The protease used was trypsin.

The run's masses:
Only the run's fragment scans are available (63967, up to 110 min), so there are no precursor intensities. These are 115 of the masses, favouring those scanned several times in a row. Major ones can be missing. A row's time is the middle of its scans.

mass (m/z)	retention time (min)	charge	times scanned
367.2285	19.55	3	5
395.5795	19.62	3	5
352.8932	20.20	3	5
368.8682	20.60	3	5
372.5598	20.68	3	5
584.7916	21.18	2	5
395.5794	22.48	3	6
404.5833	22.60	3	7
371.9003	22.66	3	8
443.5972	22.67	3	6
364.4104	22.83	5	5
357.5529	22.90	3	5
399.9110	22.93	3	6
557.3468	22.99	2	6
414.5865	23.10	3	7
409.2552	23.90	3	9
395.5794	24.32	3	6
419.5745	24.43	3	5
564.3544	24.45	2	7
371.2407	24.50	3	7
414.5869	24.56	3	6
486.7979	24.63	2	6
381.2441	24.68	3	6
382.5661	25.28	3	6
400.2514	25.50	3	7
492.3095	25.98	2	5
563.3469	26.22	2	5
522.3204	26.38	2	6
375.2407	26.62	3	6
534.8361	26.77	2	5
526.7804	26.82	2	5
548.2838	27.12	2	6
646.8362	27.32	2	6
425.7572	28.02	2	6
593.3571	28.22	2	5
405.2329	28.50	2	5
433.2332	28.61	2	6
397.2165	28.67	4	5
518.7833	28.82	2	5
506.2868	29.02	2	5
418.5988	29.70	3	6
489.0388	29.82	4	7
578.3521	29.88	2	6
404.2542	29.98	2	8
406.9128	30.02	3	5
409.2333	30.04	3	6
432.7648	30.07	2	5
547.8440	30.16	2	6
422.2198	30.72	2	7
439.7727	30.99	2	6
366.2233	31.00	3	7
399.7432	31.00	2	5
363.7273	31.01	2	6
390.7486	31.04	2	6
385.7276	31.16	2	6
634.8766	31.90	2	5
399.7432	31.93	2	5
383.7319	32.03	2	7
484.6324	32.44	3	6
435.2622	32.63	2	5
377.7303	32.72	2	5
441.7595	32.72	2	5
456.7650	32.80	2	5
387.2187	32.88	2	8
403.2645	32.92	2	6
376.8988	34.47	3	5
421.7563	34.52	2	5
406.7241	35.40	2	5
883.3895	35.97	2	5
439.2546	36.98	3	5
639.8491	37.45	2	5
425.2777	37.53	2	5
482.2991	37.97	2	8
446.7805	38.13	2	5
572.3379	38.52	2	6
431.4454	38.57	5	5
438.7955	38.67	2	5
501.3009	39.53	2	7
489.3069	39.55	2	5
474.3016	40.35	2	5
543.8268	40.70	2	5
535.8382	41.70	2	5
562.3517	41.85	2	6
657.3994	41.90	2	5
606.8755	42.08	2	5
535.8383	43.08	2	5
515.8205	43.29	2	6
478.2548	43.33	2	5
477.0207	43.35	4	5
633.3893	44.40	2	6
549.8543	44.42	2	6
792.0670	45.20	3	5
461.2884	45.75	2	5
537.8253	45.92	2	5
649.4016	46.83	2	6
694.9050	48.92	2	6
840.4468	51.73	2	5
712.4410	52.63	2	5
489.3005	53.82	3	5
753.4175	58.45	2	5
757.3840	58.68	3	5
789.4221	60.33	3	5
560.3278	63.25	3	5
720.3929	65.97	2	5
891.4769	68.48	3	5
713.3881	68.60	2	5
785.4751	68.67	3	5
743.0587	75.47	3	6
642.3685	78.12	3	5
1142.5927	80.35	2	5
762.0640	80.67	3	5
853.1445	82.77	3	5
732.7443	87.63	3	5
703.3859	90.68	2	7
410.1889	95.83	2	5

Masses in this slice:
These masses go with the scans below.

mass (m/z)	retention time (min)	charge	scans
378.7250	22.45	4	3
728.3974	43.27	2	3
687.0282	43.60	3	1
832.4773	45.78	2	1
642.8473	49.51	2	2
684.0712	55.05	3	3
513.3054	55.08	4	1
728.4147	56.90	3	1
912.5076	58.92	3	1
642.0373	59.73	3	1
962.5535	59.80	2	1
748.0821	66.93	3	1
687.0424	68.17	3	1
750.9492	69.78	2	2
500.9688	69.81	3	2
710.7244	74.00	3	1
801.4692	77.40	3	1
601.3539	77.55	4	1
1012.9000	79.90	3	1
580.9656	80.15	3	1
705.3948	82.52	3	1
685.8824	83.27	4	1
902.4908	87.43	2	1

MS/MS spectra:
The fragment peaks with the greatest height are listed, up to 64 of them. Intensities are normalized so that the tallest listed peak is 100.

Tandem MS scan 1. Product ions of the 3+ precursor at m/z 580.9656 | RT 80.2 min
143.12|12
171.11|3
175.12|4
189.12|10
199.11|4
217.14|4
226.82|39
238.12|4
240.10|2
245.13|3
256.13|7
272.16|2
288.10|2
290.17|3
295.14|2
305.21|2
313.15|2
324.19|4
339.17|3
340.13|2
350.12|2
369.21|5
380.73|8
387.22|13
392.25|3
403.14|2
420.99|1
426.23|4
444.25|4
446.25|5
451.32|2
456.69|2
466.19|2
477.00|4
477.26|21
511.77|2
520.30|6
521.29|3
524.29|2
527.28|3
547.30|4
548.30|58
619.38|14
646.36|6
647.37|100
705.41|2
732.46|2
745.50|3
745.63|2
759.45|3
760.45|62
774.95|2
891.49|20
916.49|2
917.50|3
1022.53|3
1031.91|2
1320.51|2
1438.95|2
Candidate: (tmtpro)-GDAVIMMSSTGPTGI, 99%
Marked peaks: 647.37 = b4, 760.45 = b5, 548.30 = b3, 477.26 = b2, 891.49 = b6, 619.38 = a4, 387.22 = y4, 189.12 = y2, 256.13 = internal TGP, 369.21 = y4-H2O, 199.11 = internal PT, 444.25 = y5, 217.14 = internal IM-CO, 238.12 = internal TGP-H2O, 426.23 = y5-H2O, 1022.53 = b7, 171.11 = y2-H2O, 290.17 = y3, 527.28 = y6-H2O, 245.13 = internal IM, 313.15 = internal GPTG, 732.46 = a5, 305.21 = whole tag, 350.12 = internal MMS, 272.16 = y3-H2O

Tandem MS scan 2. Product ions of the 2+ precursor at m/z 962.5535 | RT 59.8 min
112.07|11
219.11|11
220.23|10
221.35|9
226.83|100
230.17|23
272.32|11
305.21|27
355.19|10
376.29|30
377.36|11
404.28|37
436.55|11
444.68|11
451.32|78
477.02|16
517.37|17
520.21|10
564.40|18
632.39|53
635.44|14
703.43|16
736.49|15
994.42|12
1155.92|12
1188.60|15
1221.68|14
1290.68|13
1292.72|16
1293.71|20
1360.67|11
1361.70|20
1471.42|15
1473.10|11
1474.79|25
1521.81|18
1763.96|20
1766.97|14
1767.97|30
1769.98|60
Candidate: (tmtpro)-VLDAGGGEGQTAIK(tmtpro), 99%
Marked peaks: 451.32 = y1, 632.39 = b3, 404.28 = b1, 376.29 = a1, 305.21 = whole tag, 564.40 = y2, 517.37 = b2, 1292.72 = y11, 703.43 = b4, 736.49 = y4, 1221.68 = y10, 635.44 = y3

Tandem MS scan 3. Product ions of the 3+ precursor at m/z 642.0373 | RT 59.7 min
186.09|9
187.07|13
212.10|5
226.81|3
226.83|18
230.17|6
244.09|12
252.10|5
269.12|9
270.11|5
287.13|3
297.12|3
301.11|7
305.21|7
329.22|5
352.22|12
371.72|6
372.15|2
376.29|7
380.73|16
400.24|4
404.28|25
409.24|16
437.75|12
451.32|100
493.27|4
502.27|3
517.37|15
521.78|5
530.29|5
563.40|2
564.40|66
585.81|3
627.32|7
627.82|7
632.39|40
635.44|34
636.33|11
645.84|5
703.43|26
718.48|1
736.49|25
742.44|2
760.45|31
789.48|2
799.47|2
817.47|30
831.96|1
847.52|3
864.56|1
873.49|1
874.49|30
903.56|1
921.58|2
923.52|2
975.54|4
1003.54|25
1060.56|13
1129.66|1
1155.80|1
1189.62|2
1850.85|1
The same neutral mass as scan 2, in a different charge state and at about the same time. The peaks in common include that scan's b1, b2, b3, b4, y1, y2, y3 and y4.
Candidate: (tmtpro)-VLDAGGGEGQTAIK(tmtpro), 99%
Marked peaks: 451.32 = y1, 564.40 = y2, 632.39 = b3, 635.44 = y3, 760.45 = b5, 874.49 = b7, 817.47 = b6, 703.43 = b4, 404.28 = b1, 736.49 = y4, 1003.54 = b8, 517.37 = b2, 187.07 = internal DA, 1060.56 = b9, 244.09 = internal DAG, 269.12 = internal GQT-H2O, 186.09 = internal GQ, 305.21 = whole tag, 376.29 = a1, 301.11 = internal DAGG, 975.54 = a8, 287.13 = internal GQT, 847.52 = y5-NH3, 372.15 = internal GEGQ, 742.44 = b5-H2O, 799.47 = b6-H2O, 921.58 = y6, 789.48 = a6, 903.56 = y6-H2O, 718.48 = y4-H2O

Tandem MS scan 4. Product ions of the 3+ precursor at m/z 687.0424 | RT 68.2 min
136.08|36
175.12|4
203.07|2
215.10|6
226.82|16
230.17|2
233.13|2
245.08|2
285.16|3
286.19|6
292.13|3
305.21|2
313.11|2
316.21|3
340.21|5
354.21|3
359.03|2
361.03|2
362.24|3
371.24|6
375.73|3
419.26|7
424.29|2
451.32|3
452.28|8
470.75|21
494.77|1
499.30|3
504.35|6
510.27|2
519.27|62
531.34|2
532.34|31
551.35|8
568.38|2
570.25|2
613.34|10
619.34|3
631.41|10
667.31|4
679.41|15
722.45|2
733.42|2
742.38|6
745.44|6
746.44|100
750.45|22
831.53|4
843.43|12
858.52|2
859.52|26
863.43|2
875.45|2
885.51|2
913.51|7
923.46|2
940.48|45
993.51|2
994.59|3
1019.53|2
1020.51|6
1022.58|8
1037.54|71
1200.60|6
Candidate: (tmtpro)-GGIVDIYPPTENQPVR, 99%
Marked peaks: 746.44 = b5, 1037.54 = y9, 519.27 = y9 2+, 940.48 = y8, 136.08 = immonium Y, 532.34 = b3, 859.52 = b6, 470.75 = y8 2+, 843.43 = y7, 631.41 = b4, 613.34 = y5, 1022.58 = b7, 419.26 = b2, 504.35 = a3, 1200.60 = y10, 1020.51 = y9-NH3, 742.38 = y6, 215.10 = internal VD, 371.24 = y3, 667.31 = internal PPTENQ, 175.12 = y1, 831.53 = a6, 354.21 = y3-NH3, 362.24 = b1, 994.59 = a7, 499.30 = y4, 305.21 = whole tag, 923.46 = y8-NH3, 570.25 = internal PTENQ, 510.27 = y9-H2O 2+, 1019.53 = y9-H2O

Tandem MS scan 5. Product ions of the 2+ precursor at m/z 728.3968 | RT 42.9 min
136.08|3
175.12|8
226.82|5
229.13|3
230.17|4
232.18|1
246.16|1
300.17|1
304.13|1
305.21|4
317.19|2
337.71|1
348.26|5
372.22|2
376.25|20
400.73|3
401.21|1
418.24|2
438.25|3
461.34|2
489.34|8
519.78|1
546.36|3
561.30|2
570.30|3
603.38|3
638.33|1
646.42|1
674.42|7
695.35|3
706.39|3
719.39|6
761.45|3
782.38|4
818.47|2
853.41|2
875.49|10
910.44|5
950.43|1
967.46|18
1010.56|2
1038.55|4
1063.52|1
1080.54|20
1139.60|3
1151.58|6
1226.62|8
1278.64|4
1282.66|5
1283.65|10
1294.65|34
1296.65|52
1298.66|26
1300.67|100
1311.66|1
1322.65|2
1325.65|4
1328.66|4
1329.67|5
Candidate: (tmtpro)-ALGGASGGYTAAR, 99%
Marked peaks: 376.25 = b1, 1080.54 = y12, 967.46 = y11, 875.49 = b8, 175.12 = y1, 489.34 = b2, 674.42 = b5, 719.39 = parent-H2O 2+, 348.26 = a1, 910.44 = y10, 305.21 = whole tag, 1038.55 = b9, 782.38 = y8, 761.45 = b6, 136.08 = immonium Y, 603.38 = b4, 546.36 = b3, 695.35 = y7, 1139.60 = b10, 229.13 = y2-NH3, 853.41 = y9, 818.47 = b7, 418.24 = y4, 1010.56 = a9, 461.34 = a2, 317.19 = y3, 646.42 = a5, 300.17 = y3-NH3, 401.21 = y4-NH3, 638.33 = y6, 1063.52 = y12-NH3, 246.16 = y2, 950.43 = y11-NH3

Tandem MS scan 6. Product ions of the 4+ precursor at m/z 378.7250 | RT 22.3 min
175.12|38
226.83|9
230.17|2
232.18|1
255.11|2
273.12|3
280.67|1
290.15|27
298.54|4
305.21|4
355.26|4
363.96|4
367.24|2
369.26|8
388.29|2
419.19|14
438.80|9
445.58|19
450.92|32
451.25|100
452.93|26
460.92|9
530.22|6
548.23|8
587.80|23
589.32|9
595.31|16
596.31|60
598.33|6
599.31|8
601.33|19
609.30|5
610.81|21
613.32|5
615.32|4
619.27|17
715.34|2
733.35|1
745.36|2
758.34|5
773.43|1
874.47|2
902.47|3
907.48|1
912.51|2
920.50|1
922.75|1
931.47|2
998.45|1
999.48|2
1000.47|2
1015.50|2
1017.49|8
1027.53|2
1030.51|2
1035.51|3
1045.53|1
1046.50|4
Candidate: (tmtpro)-K(tmtpro)RAEEDR, 98%
Marked peaks: 175.12 = y1, 290.15 = y2, 619.27 = y5, 419.19 = y3, 438.80 = b2-NH3 2+, 548.23 = y4, 369.26 = b1 2+, 530.22 = y4-H2O, 758.34 = y6-NH3, 305.21 = whole tag, 298.54 = b2 3+, 273.12 = y2-NH3

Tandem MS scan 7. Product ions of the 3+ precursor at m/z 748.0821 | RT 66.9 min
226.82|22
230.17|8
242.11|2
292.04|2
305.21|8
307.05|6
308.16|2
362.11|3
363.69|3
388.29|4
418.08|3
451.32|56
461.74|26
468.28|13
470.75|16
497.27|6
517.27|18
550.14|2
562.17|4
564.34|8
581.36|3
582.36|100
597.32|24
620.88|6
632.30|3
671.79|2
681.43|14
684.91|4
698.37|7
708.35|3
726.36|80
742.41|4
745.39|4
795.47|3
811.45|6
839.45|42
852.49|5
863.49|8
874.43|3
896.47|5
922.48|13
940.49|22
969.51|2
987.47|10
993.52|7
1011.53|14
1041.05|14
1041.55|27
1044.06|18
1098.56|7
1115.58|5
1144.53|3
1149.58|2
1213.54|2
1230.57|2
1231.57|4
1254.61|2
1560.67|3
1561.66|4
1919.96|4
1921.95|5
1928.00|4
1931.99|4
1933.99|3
Candidate: (tmtpro)-NFK(tmtpro)EIQEIDLNDR, 90%
Marked peaks: 517.27 = y4, 863.49 = b9 2+, 305.21 = whole tag, 564.34 = b4 2+, 620.88 = b5 2+, 1115.58 = y9, 745.39 = y6, 742.41 = parent-NH3 3+, 684.91 = b6 2+, 874.43 = y7, 632.30 = y5

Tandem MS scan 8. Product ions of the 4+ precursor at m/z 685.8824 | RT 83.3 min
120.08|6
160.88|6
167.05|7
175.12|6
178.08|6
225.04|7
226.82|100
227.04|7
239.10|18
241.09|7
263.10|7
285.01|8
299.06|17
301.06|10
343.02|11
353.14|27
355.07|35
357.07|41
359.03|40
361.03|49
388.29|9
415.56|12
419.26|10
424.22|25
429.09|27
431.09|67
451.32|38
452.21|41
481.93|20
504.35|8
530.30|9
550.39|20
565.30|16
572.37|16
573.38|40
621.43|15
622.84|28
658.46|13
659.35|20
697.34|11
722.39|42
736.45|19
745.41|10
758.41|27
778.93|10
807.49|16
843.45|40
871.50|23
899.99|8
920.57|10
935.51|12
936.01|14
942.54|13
Candidate: (tmtpro)-NYDDK(tmtpro)QALELAIVENIQR, 99%
Marked peaks: 722.39 = b7 2+, 843.45 = b9 2+, 622.84 = b5 2+, 758.41 = y6, 871.50 = y7, 659.35 = y5, 565.30 = b2-NH3, 936.01 = b11 2+ isotope, 942.54 = y8, 935.51 = b11 2+, 697.34 = b3, 419.26 = b1, 778.93 = b8 2+, 530.30 = y4, 899.99 = b10 2+, 175.12 = y1

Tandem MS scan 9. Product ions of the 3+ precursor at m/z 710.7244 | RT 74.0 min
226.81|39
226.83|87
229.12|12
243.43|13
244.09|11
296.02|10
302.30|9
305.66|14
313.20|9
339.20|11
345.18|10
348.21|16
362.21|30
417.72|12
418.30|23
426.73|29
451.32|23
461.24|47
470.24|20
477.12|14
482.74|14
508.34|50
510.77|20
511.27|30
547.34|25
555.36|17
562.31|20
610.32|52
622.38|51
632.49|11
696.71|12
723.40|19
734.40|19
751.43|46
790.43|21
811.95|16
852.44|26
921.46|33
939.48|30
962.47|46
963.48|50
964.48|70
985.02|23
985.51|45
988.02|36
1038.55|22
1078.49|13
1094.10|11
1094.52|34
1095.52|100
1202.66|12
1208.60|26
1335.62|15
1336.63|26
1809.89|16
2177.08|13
Candidate: (tmtpro)-GM(ox)TLESVVELENGK(tmtpro), 99%
Marked peaks: 610.32 = b3, 622.38 = y3, 508.34 = y2, 751.43 = y4, 921.46 = b6-H2O, 939.48 = b6, 852.44 = b5, 451.32 = y1, 1038.55 = b7, 723.40 = b4, 734.40 = y4-NH3, 1202.66 = b9-CH4SO

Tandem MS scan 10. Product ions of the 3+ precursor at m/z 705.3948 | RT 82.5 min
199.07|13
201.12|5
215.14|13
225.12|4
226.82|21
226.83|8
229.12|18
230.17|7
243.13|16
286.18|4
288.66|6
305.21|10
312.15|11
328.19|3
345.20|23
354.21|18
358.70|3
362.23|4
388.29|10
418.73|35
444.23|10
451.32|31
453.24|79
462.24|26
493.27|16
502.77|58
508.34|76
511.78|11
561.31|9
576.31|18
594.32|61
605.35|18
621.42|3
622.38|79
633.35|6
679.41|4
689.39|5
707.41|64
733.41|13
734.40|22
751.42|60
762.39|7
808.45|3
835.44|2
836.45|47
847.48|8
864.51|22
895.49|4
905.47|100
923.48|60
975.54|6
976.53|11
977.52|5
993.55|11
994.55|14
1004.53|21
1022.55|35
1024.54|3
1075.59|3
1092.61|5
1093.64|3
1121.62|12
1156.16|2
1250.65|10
Against scan 9, this peptide measures about 15.99 Da lighter. The peaks in common include that scan's y1, y2, y3 and y4. Shifted by that mass: that scan's b3 to 594.32, b4 to 707.41, b5 to 836.45, b6 to 923.48, b7 to 1022.55.
Candidate: (tmtpro)-GMTLESVVELENGK(tmtpro), 99%
Marked peaks: 905.47 = b6-H2O, 622.38 = y3, 508.34 = y2, 707.41 = b4, 594.32 = b3, 923.48 = b6, 751.42 = y4, 836.45 = b5, 1022.55 = b7, 451.32 = y1, 864.51 = y5, 734.40 = y4-NH3, 1004.53 = b7-H2O, 605.35 = y3-NH3, 229.12 = internal VE, 576.31 = b3-H2O, 493.27 = b2, 243.13 = internal LE, 994.55 = a7, 215.14 = internal TL, 733.41 = y4-H2O, 1121.62 = b8, 993.55 = y6, 1250.65 = b9, 305.21 = whole tag, 847.48 = y5-NH3, 975.54 = y6-H2O, 1092.61 = y7, 689.39 = b4-H2O, 201.12 = internal VE-CO, 225.12 = internal LE-H2O, 362.23 = b1, 679.41 = a4, 286.18 = internal SVV, 895.49 = a6, 808.45 = a5, 1075.59 = y7-NH3, 328.19 = internal VVE

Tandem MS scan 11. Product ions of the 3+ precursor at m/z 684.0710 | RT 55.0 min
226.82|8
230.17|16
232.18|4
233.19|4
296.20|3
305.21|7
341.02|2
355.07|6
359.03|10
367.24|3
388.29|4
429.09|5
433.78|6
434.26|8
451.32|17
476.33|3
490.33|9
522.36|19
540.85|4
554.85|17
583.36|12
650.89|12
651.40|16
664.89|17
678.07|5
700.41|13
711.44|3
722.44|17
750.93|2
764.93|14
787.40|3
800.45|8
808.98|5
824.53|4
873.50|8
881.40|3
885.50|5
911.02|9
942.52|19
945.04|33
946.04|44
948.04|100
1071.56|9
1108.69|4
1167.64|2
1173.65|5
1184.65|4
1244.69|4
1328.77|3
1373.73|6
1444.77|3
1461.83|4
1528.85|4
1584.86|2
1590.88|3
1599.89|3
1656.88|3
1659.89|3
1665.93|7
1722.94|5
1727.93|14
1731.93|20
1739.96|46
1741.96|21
Candidate: (tmtpro)-EK(tmtpro)LEGYAEAK(tmtpro), 99%
Marked peaks: 942.52 = y6, 522.36 = y2, 554.85 = b4 2+, 664.89 = b6 2+, 722.44 = y4, 451.32 = y1, 651.40 = y3, 764.93 = b8 2+, 700.41 = b7 2+, 583.36 = b5 2+, 490.33 = b3 2+, 1071.56 = y7, 434.26 = b1, 800.45 = b9 2+, 305.21 = whole tag, 433.78 = b2 2+, 808.98 = y9 2+, 678.07 = parent-H2O 3+, 885.50 = y5, 1184.65 = y8, 1108.69 = b4, 1528.85 = b8, 1328.77 = b6, 1599.89 = b9

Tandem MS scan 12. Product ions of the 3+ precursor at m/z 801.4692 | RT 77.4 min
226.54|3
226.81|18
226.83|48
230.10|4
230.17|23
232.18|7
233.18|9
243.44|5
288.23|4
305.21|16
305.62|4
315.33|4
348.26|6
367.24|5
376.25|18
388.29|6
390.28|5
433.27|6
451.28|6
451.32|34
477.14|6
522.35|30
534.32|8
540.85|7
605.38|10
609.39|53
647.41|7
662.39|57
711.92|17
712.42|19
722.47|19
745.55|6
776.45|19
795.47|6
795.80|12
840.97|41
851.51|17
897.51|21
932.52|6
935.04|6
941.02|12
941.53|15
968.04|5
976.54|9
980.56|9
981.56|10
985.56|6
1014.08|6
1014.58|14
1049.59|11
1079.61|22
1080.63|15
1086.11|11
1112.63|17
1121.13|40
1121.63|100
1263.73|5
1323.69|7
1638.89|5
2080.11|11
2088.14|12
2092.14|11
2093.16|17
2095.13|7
Candidate: (tmtpro)-AGTLK(tmtpro)EDVEELSAK(tmtpro), 99%
Marked peaks: 662.39 = b7 2+, 609.39 = y3, 840.97 = b10 2+, 451.32 = y1, 522.35 = y2, 1079.61 = y7, 897.51 = b11 2+, 776.45 = b9 2+, 722.47 = y4, 712.42 = b8 2+ isotope, 376.25 = b1, 711.92 = b8 2+, 851.51 = y5, 305.21 = whole tag, 941.53 = b12 2+ isotope, 795.80 = parent-NH3 3+, 941.02 = b12 2+, 981.56 = y6 isotope, 980.56 = y6, 976.54 = b13 2+, 534.32 = b3, 1323.69 = y9, 647.41 = b4, 985.56 = y12 2+, 795.47 = parent-H2O 3+, 935.04 = y11 2+, 932.52 = b12-NH3 2+, 1014.08 = y13 2+, 348.26 = a1, 433.27 = b2

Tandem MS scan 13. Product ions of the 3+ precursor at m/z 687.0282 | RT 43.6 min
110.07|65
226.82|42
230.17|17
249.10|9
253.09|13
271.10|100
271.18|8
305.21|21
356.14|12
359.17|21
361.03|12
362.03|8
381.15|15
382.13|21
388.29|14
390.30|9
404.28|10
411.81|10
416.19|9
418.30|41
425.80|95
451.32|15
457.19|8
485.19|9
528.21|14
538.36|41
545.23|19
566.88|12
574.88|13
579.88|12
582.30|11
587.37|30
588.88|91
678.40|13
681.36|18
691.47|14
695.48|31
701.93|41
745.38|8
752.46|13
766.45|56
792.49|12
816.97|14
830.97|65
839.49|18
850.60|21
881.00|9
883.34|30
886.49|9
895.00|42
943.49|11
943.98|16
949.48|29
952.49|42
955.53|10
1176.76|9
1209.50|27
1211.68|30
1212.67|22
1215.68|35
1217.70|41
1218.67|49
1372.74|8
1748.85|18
Candidate: (tmtpro)-LK(tmtpro)PQTPEEEQHD, 90%
Marked peaks: 271.10 = y2, 425.80 = b2 2+, 588.88 = b5 2+, 830.97 = b9 2+, 110.07 = immonium H, 766.45 = b8 2+, 895.00 = b10 2+, 418.30 = b1, 538.36 = b4 2+, 701.93 = b7 2+, 883.34 = y7, 1209.50 = y10, 850.60 = b2, 305.21 = whole tag, 382.13 = y3-NH3, 681.36 = parent-NH3 3+, 381.15 = y3-H2O, 528.21 = y4, 253.09 = y2-H2O, 579.88 = b5-H2O 2+, 356.14 = internal PEE, 485.19 = internal PEEE, 390.30 = a1, 1176.76 = b5, 886.49 = b10-NH3 2+, 457.19 = internal TPEE

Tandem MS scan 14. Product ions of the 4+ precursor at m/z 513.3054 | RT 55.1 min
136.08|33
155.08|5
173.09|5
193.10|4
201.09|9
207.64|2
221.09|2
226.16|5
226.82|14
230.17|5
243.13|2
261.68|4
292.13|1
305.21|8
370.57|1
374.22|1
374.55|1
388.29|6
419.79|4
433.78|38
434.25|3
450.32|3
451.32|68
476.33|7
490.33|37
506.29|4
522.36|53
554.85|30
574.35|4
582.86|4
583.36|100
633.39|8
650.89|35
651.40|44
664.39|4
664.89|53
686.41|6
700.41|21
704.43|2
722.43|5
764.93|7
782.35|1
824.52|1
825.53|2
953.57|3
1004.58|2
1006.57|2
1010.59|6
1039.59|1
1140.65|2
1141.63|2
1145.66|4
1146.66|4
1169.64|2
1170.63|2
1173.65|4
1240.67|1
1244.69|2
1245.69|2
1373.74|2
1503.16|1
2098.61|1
The same neutral mass as scan 11, in a different charge state and at about the same time. Shared peaks include scan 11's b5 2+, b6 2+, b7 2+, b8 2+, y1, y2, y3 and y4.
Candidate: (tmtpro)-EK(tmtpro)LEGYAEAK(tmtpro), 99%
Marked peaks: 583.36 = b5 2+, 451.32 = y1, 664.89 = b6 2+, 522.36 = y2, 651.40 = y3, 433.78 = b2 2+, 490.33 = b3 2+, 136.08 = immonium Y, 554.85 = b4 2+, 700.41 = b7 2+, 201.09 = internal AE, 305.21 = whole tag, 633.39 = y3-H2O, 764.93 = b8 2+, 173.09 = internal AE-CO, 722.43 = y4, 226.16 = y1 2+, 261.68 = y2 2+, 193.10 = internal GY-CO, 574.35 = b5-H2O 2+, 434.25 = b1, 221.09 = internal GY, 704.43 = y4-H2O, 243.13 = internal LE, 292.13 = internal GYA

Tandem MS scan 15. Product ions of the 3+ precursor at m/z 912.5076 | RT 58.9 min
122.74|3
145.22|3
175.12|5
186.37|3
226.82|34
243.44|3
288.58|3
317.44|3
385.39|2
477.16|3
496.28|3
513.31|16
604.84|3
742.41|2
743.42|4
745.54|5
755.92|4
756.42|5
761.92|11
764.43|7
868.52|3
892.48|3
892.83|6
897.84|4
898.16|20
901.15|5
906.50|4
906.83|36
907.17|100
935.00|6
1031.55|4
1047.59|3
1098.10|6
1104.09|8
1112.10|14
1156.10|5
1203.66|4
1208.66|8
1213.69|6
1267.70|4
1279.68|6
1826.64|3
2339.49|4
Candidate: (tmtpro)-TIRPNTPESARPNEILEPLQR, 90%
Marked peaks: 907.17 = parent-NH3 3+ isotope, 906.83 = parent-NH3 3+, 513.31 = y4, 1112.10 = b17 2+, 761.92 = y13 2+, 1208.66 = y10, 764.43 = b11 2+, 1213.69 = b8, 756.42 = b11-NH3 2+ isotope, 175.12 = y1, 906.50 = parent-H2O 3+, 755.92 = b11-NH3 2+, 496.28 = y4-NH3, 1047.59 = b16 2+, 868.52 = y7, 604.84 = y10 2+

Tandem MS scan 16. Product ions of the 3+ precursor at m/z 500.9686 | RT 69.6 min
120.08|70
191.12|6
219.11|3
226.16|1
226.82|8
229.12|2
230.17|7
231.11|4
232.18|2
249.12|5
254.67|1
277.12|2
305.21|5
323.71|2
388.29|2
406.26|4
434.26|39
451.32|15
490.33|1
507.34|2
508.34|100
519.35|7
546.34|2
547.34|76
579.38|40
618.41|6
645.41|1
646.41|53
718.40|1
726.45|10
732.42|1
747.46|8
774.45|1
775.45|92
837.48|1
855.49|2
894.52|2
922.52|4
Candidate: (tmtpro)-ELVEFAGK(tmtpro), 99%
Marked peaks: 508.34 = y2, 775.45 = b4, 547.34 = b2, 120.08 = immonium F, 646.41 = b3, 579.38 = y3, 434.26 = b1, 451.32 = y1, 726.45 = y4, 747.46 = a4, 519.35 = a2, 191.12 = internal FA-CO, 618.41 = a3, 249.12 = internal EF-CO, 305.21 = whole tag, 922.52 = b5, 406.26 = a1, 219.11 = internal FA, 855.49 = y5, 277.12 = internal EF, 229.12 = internal VE, 894.52 = a5, 254.67 = y2 2+, 490.33 = y2-H2O, 226.16 = y1 2+, 837.48 = y5-H2O

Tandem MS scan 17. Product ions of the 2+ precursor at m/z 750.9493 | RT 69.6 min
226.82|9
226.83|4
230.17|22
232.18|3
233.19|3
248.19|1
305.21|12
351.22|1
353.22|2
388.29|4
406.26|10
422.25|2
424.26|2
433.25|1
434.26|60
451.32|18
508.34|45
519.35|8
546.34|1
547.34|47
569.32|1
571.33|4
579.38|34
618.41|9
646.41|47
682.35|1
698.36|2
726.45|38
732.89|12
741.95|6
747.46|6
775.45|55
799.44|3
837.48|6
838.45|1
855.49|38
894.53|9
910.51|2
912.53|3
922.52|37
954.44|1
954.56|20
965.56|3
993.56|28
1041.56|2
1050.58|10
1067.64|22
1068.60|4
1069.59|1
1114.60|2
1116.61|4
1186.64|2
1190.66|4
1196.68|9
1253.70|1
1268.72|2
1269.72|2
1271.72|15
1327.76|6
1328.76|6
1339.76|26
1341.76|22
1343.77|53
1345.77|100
The same neutral mass as scan 16, at another charge and at about the same time. The peaks in common include scan 16's b3, b4, b5, y1, y2, y3, y4 and y5.
Candidate: (tmtpro)-ELVEFAGK(tmtpro), 99%
Marked peaks: 434.26 = b1, 775.45 = b4, 646.41 = b3, 547.34 = b2, 508.34 = y2, 726.45 = y4, 855.49 = y5, 922.52 = b5, 579.38 = y3, 993.56 = b6, 1067.64 = y7, 954.56 = y6, 451.32 = y1, 305.21 = whole tag, 406.26 = a1, 1050.58 = b7, 894.53 = a5, 618.41 = a3, 519.35 = a2, 741.95 = parent-H2O 2+, 747.46 = a4, 837.48 = y5-H2O, 965.56 = a6

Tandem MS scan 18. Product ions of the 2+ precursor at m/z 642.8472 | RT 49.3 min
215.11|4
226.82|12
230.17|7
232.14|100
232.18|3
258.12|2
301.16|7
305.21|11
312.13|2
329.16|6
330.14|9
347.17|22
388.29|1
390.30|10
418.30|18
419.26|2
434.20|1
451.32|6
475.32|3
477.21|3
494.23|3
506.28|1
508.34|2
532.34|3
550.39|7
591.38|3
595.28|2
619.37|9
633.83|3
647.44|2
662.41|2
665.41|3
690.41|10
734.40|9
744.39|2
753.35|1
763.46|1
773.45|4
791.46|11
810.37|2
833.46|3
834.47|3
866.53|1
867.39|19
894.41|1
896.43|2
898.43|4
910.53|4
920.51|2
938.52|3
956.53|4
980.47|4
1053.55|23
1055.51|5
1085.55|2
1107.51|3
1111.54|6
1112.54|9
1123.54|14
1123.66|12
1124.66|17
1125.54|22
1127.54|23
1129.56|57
Candidate: (tmtpro)-IGGSATFN(deam)GR, 99%
Marked peaks: 232.14 = y2, 1053.55 = b8, 347.17 = y3, 867.39 = y9, 418.30 = b1, 305.21 = whole tag, 791.46 = b6, 390.30 = a1, 690.41 = b5, 619.37 = b4, 330.14 = y3-NH3, 329.16 = y3-H2O, 215.11 = y2-NH3, 773.45 = b6-H2O, 910.53 = a7, 938.52 = b7, 475.32 = b2, 591.38 = a4, 477.21 = y4-NH3, 494.23 = y4, 532.34 = b3, 662.41 = a5, 810.37 = y8, 920.51 = b7-H2O, 595.28 = y5, 434.20 = y9 2+, 763.46 = a6, 753.35 = y7

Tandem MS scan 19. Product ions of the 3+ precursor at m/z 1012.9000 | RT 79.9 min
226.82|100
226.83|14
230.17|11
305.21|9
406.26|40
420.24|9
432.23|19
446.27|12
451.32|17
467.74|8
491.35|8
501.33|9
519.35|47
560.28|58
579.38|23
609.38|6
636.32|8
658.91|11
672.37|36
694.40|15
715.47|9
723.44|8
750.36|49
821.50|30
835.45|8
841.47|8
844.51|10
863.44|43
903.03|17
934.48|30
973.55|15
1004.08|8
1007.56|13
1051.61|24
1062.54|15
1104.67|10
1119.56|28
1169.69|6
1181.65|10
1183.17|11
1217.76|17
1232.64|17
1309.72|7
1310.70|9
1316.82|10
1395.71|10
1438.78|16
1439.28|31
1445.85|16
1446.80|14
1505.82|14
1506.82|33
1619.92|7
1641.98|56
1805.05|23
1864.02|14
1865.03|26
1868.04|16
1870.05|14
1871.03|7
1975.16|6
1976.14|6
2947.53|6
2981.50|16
Candidate: (tmtpro)-DSENIAQGIYPVEVLK(tmtpro)PETVAR, 99%
Marked peaks: 1641.98 = y12, 750.36 = b4, 863.44 = b5, 672.37 = y6, 821.50 = y12 2+, 934.48 = b6, 1119.56 = b8, 1805.05 = y13, 903.03 = y13 2+, 1217.76 = y8, 1232.64 = b9, 1062.54 = b7, 446.27 = y4, 658.91 = y9 2+, 1183.17 = b16 2+, 1395.71 = b10, 1316.82 = y9, 1104.67 = y7, 420.24 = b1, 305.21 = whole tag, 835.45 = a5, 636.32 = b3, 723.44 = y10 2+, 1975.16 = y15, 609.38 = y8 2+
Probable co-eluting peptide: (tmtpro)-TLPVEEPLFDQK(tmtpro)/2 at m/z 1012.58, with 451.32 = y1, 519.35 = b2, 579.38 = y2, 694.40 = y3, 715.47 = b4, 841.47 = y4, 844.51 = b5, 973.55 = b6, 1051.61 = y6, 1505.82 = y10

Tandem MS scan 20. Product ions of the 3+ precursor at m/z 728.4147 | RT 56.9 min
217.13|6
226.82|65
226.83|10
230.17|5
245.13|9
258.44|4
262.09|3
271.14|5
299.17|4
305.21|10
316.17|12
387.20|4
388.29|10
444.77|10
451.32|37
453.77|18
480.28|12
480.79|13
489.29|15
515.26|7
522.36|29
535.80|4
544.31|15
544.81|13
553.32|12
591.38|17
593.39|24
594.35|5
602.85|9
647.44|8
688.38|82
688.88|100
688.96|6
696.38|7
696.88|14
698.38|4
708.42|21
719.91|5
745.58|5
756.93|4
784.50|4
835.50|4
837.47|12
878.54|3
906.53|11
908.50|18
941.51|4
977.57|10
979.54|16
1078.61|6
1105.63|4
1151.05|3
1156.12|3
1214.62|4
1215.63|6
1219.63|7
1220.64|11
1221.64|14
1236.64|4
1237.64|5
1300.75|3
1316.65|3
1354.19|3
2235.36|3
Candidate: K(tmtpro)GTPFAAQVAAEDAAK(tmtpro), 85%; (tmtpro)-KGTPFAAQVAAEDAAK(tmtpro), 15%
Marked peaks for the first candidate: 451.32 = y1, 522.36 = y2, 593.39 = y3, 708.42 = y4, 453.77 = b6 2+, 908.50 = y6, 591.38 = b3, 979.54 = y7, 489.29 = b7 2+, 544.31 = b8-H2O 2+, 480.79 = b7-H2O 2+ isotope, 544.81 = b8-NH3 2+, 837.47 = y5, 316.17 = internal PFA, 553.32 = b8 2+, 480.28 = b7-H2O 2+, 906.53 = b6, 305.21 = whole tag, 444.77 = b6-H2O 2+, 977.57 = b7, 602.85 = b9 2+, 515.26 = internal PFAAQ, 1078.61 = y8, 594.35 = b9-NH3 2+, 271.14 = internal AAQ, 835.50 = b5, 387.20 = internal PFAA, 299.17 = internal AQV, 1105.63 = b8, 878.54 = a6

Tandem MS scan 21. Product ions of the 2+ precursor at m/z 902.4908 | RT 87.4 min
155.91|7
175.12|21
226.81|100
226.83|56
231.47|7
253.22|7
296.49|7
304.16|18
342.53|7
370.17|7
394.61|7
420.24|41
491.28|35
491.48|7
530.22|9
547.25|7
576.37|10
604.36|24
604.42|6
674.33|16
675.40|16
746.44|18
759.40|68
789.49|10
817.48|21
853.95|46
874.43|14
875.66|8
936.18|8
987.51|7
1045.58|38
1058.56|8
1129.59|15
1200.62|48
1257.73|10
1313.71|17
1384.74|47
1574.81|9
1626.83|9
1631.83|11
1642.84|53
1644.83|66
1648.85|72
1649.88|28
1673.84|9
Candidate: (tmtpro)-DAIAAAIDVLNEER, 99%
Marked peaks: 759.40 = y6, 1200.62 = y11, 1384.74 = y13, 420.24 = b1, 1045.58 = b8, 491.28 = b2, 604.36 = b3, 175.12 = y1, 817.48 = b6, 746.44 = b5, 304.16 = y2, 1313.71 = y12, 675.40 = b4, 1129.59 = y10, 874.43 = y7, 1257.73 = b10, 576.37 = a3, 530.22 = y4-NH3, 1058.56 = y9, 987.51 = y8, 547.25 = y4

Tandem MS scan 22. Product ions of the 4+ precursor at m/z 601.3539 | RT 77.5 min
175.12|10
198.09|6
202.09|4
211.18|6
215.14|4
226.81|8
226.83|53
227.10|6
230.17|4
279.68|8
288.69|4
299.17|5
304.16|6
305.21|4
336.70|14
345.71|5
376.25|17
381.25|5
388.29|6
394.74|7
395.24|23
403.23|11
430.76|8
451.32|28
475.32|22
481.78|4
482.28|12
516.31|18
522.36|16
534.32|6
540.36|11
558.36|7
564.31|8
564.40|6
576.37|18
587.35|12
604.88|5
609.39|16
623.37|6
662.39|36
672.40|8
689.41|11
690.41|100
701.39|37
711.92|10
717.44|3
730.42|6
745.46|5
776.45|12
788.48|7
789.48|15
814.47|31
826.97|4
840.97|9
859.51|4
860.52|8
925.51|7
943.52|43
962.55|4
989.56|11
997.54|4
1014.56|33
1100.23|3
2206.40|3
Same neutral mass as scan 12, at another charge and at about the same time. Recurring here: scan 12's b3, b7 2+, b8 2+, b9 2+, b10 2+, y1, y2 and y3.
Candidate: (tmtpro)-AGTLK(tmtpro)EDVEELSAK(tmtpro), 99%
Marked peaks: 662.39 = b7 2+, 451.32 = y1, 516.31 = b3-H2O, 376.25 = b1, 522.36 = y2, 609.39 = y3, 776.45 = b9 2+, 540.36 = b5 2+, 711.92 = b8 2+, 840.97 = b10 2+, 534.32 = b3, 604.88 = b6 2+, 962.55 = y6-H2O, 305.21 = whole tag, 481.78 = y6-H2O 2+
Probable co-eluting peptide: (tmtpro)-AVTNVAELNALVER/3 at m/z 601.68, with 175.12 = y1, 304.16 = y2, 403.23 = y3, 475.32 = b2, 576.37 = b3, 587.35 = y5, 690.41 = b4, 701.39 = y6, 789.48 = b5, 814.47 = y7, 860.52 = b6, 943.52 = y8, 989.56 = b7, 1014.56 = y9

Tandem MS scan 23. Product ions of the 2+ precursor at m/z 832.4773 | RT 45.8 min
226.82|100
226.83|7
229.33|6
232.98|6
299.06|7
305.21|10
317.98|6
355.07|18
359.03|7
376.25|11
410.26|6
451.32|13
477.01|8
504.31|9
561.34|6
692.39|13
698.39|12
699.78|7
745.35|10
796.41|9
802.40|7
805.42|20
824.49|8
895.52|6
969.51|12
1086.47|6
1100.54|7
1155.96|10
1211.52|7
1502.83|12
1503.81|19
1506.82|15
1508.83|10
Candidate: (tmtpro)-AQGHAAEMLK(tmtpro), 99%
Marked peaks: 451.32 = y1, 969.51 = b7, 698.39 = b4, 376.25 = b1, 305.21 = whole tag, 504.31 = b2, 824.49 = y4, 1100.54 = b8, 561.34 = b3, 895.52 = y5

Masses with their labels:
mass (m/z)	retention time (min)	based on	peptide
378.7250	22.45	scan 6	(tmtpro)-K(tmtpro)RAEEDR
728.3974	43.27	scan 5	(tmtpro)-ALGGASGGYTAAR
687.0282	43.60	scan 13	(tmtpro)-LK(tmtpro)PQTPEEEQHD
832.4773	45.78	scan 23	(tmtpro)-AQGHAAEMLK(tmtpro)
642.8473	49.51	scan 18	(tmtpro)-IGGSATFN(deam)GR
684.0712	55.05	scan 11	(tmtpro)-EK(tmtpro)LEGYAEAK(tmtpro)
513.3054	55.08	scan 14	(tmtpro)-EK(tmtpro)LEGYAEAK(tmtpro)
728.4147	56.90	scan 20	K(tmtpro)GTPFAAQVAAEDAAK(tmtpro) (site uncertain)
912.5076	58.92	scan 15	(tmtpro)-TIRPNTPESARPNEILEPLQR
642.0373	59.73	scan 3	(tmtpro)-VLDAGGGEGQTAIK(tmtpro)
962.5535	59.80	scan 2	(tmtpro)-VLDAGGGEGQTAIK(tmtpro)
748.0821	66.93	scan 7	(tmtpro)-NFK(tmtpro)EIQEIDLNDR
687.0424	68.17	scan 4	(tmtpro)-GGIVDIYPPTENQPVR
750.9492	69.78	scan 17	(tmtpro)-ELVEFAGK(tmtpro)
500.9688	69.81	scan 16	(tmtpro)-ELVEFAGK(tmtpro)
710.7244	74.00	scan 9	(tmtpro)-GM(ox)TLESVVELENGK(tmtpro)
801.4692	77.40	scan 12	(tmtpro)-AGTLK(tmtpro)EDVEELSAK(tmtpro)
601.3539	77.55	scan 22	(tmtpro)-AGTLK(tmtpro)EDVEELSAK(tmtpro)
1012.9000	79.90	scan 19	(tmtpro)-DSENIAQGIYPVEVLK(tmtpro)PETVAR
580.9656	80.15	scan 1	(tmtpro)-GDAVIMMSSTGPTGI
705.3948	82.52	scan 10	(tmtpro)-GMTLESVVELENGK(tmtpro)
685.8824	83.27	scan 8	(tmtpro)-NYDDK(tmtpro)QALELAIVENIQR
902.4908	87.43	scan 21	(tmtpro)-DAIAAAIDVLNEER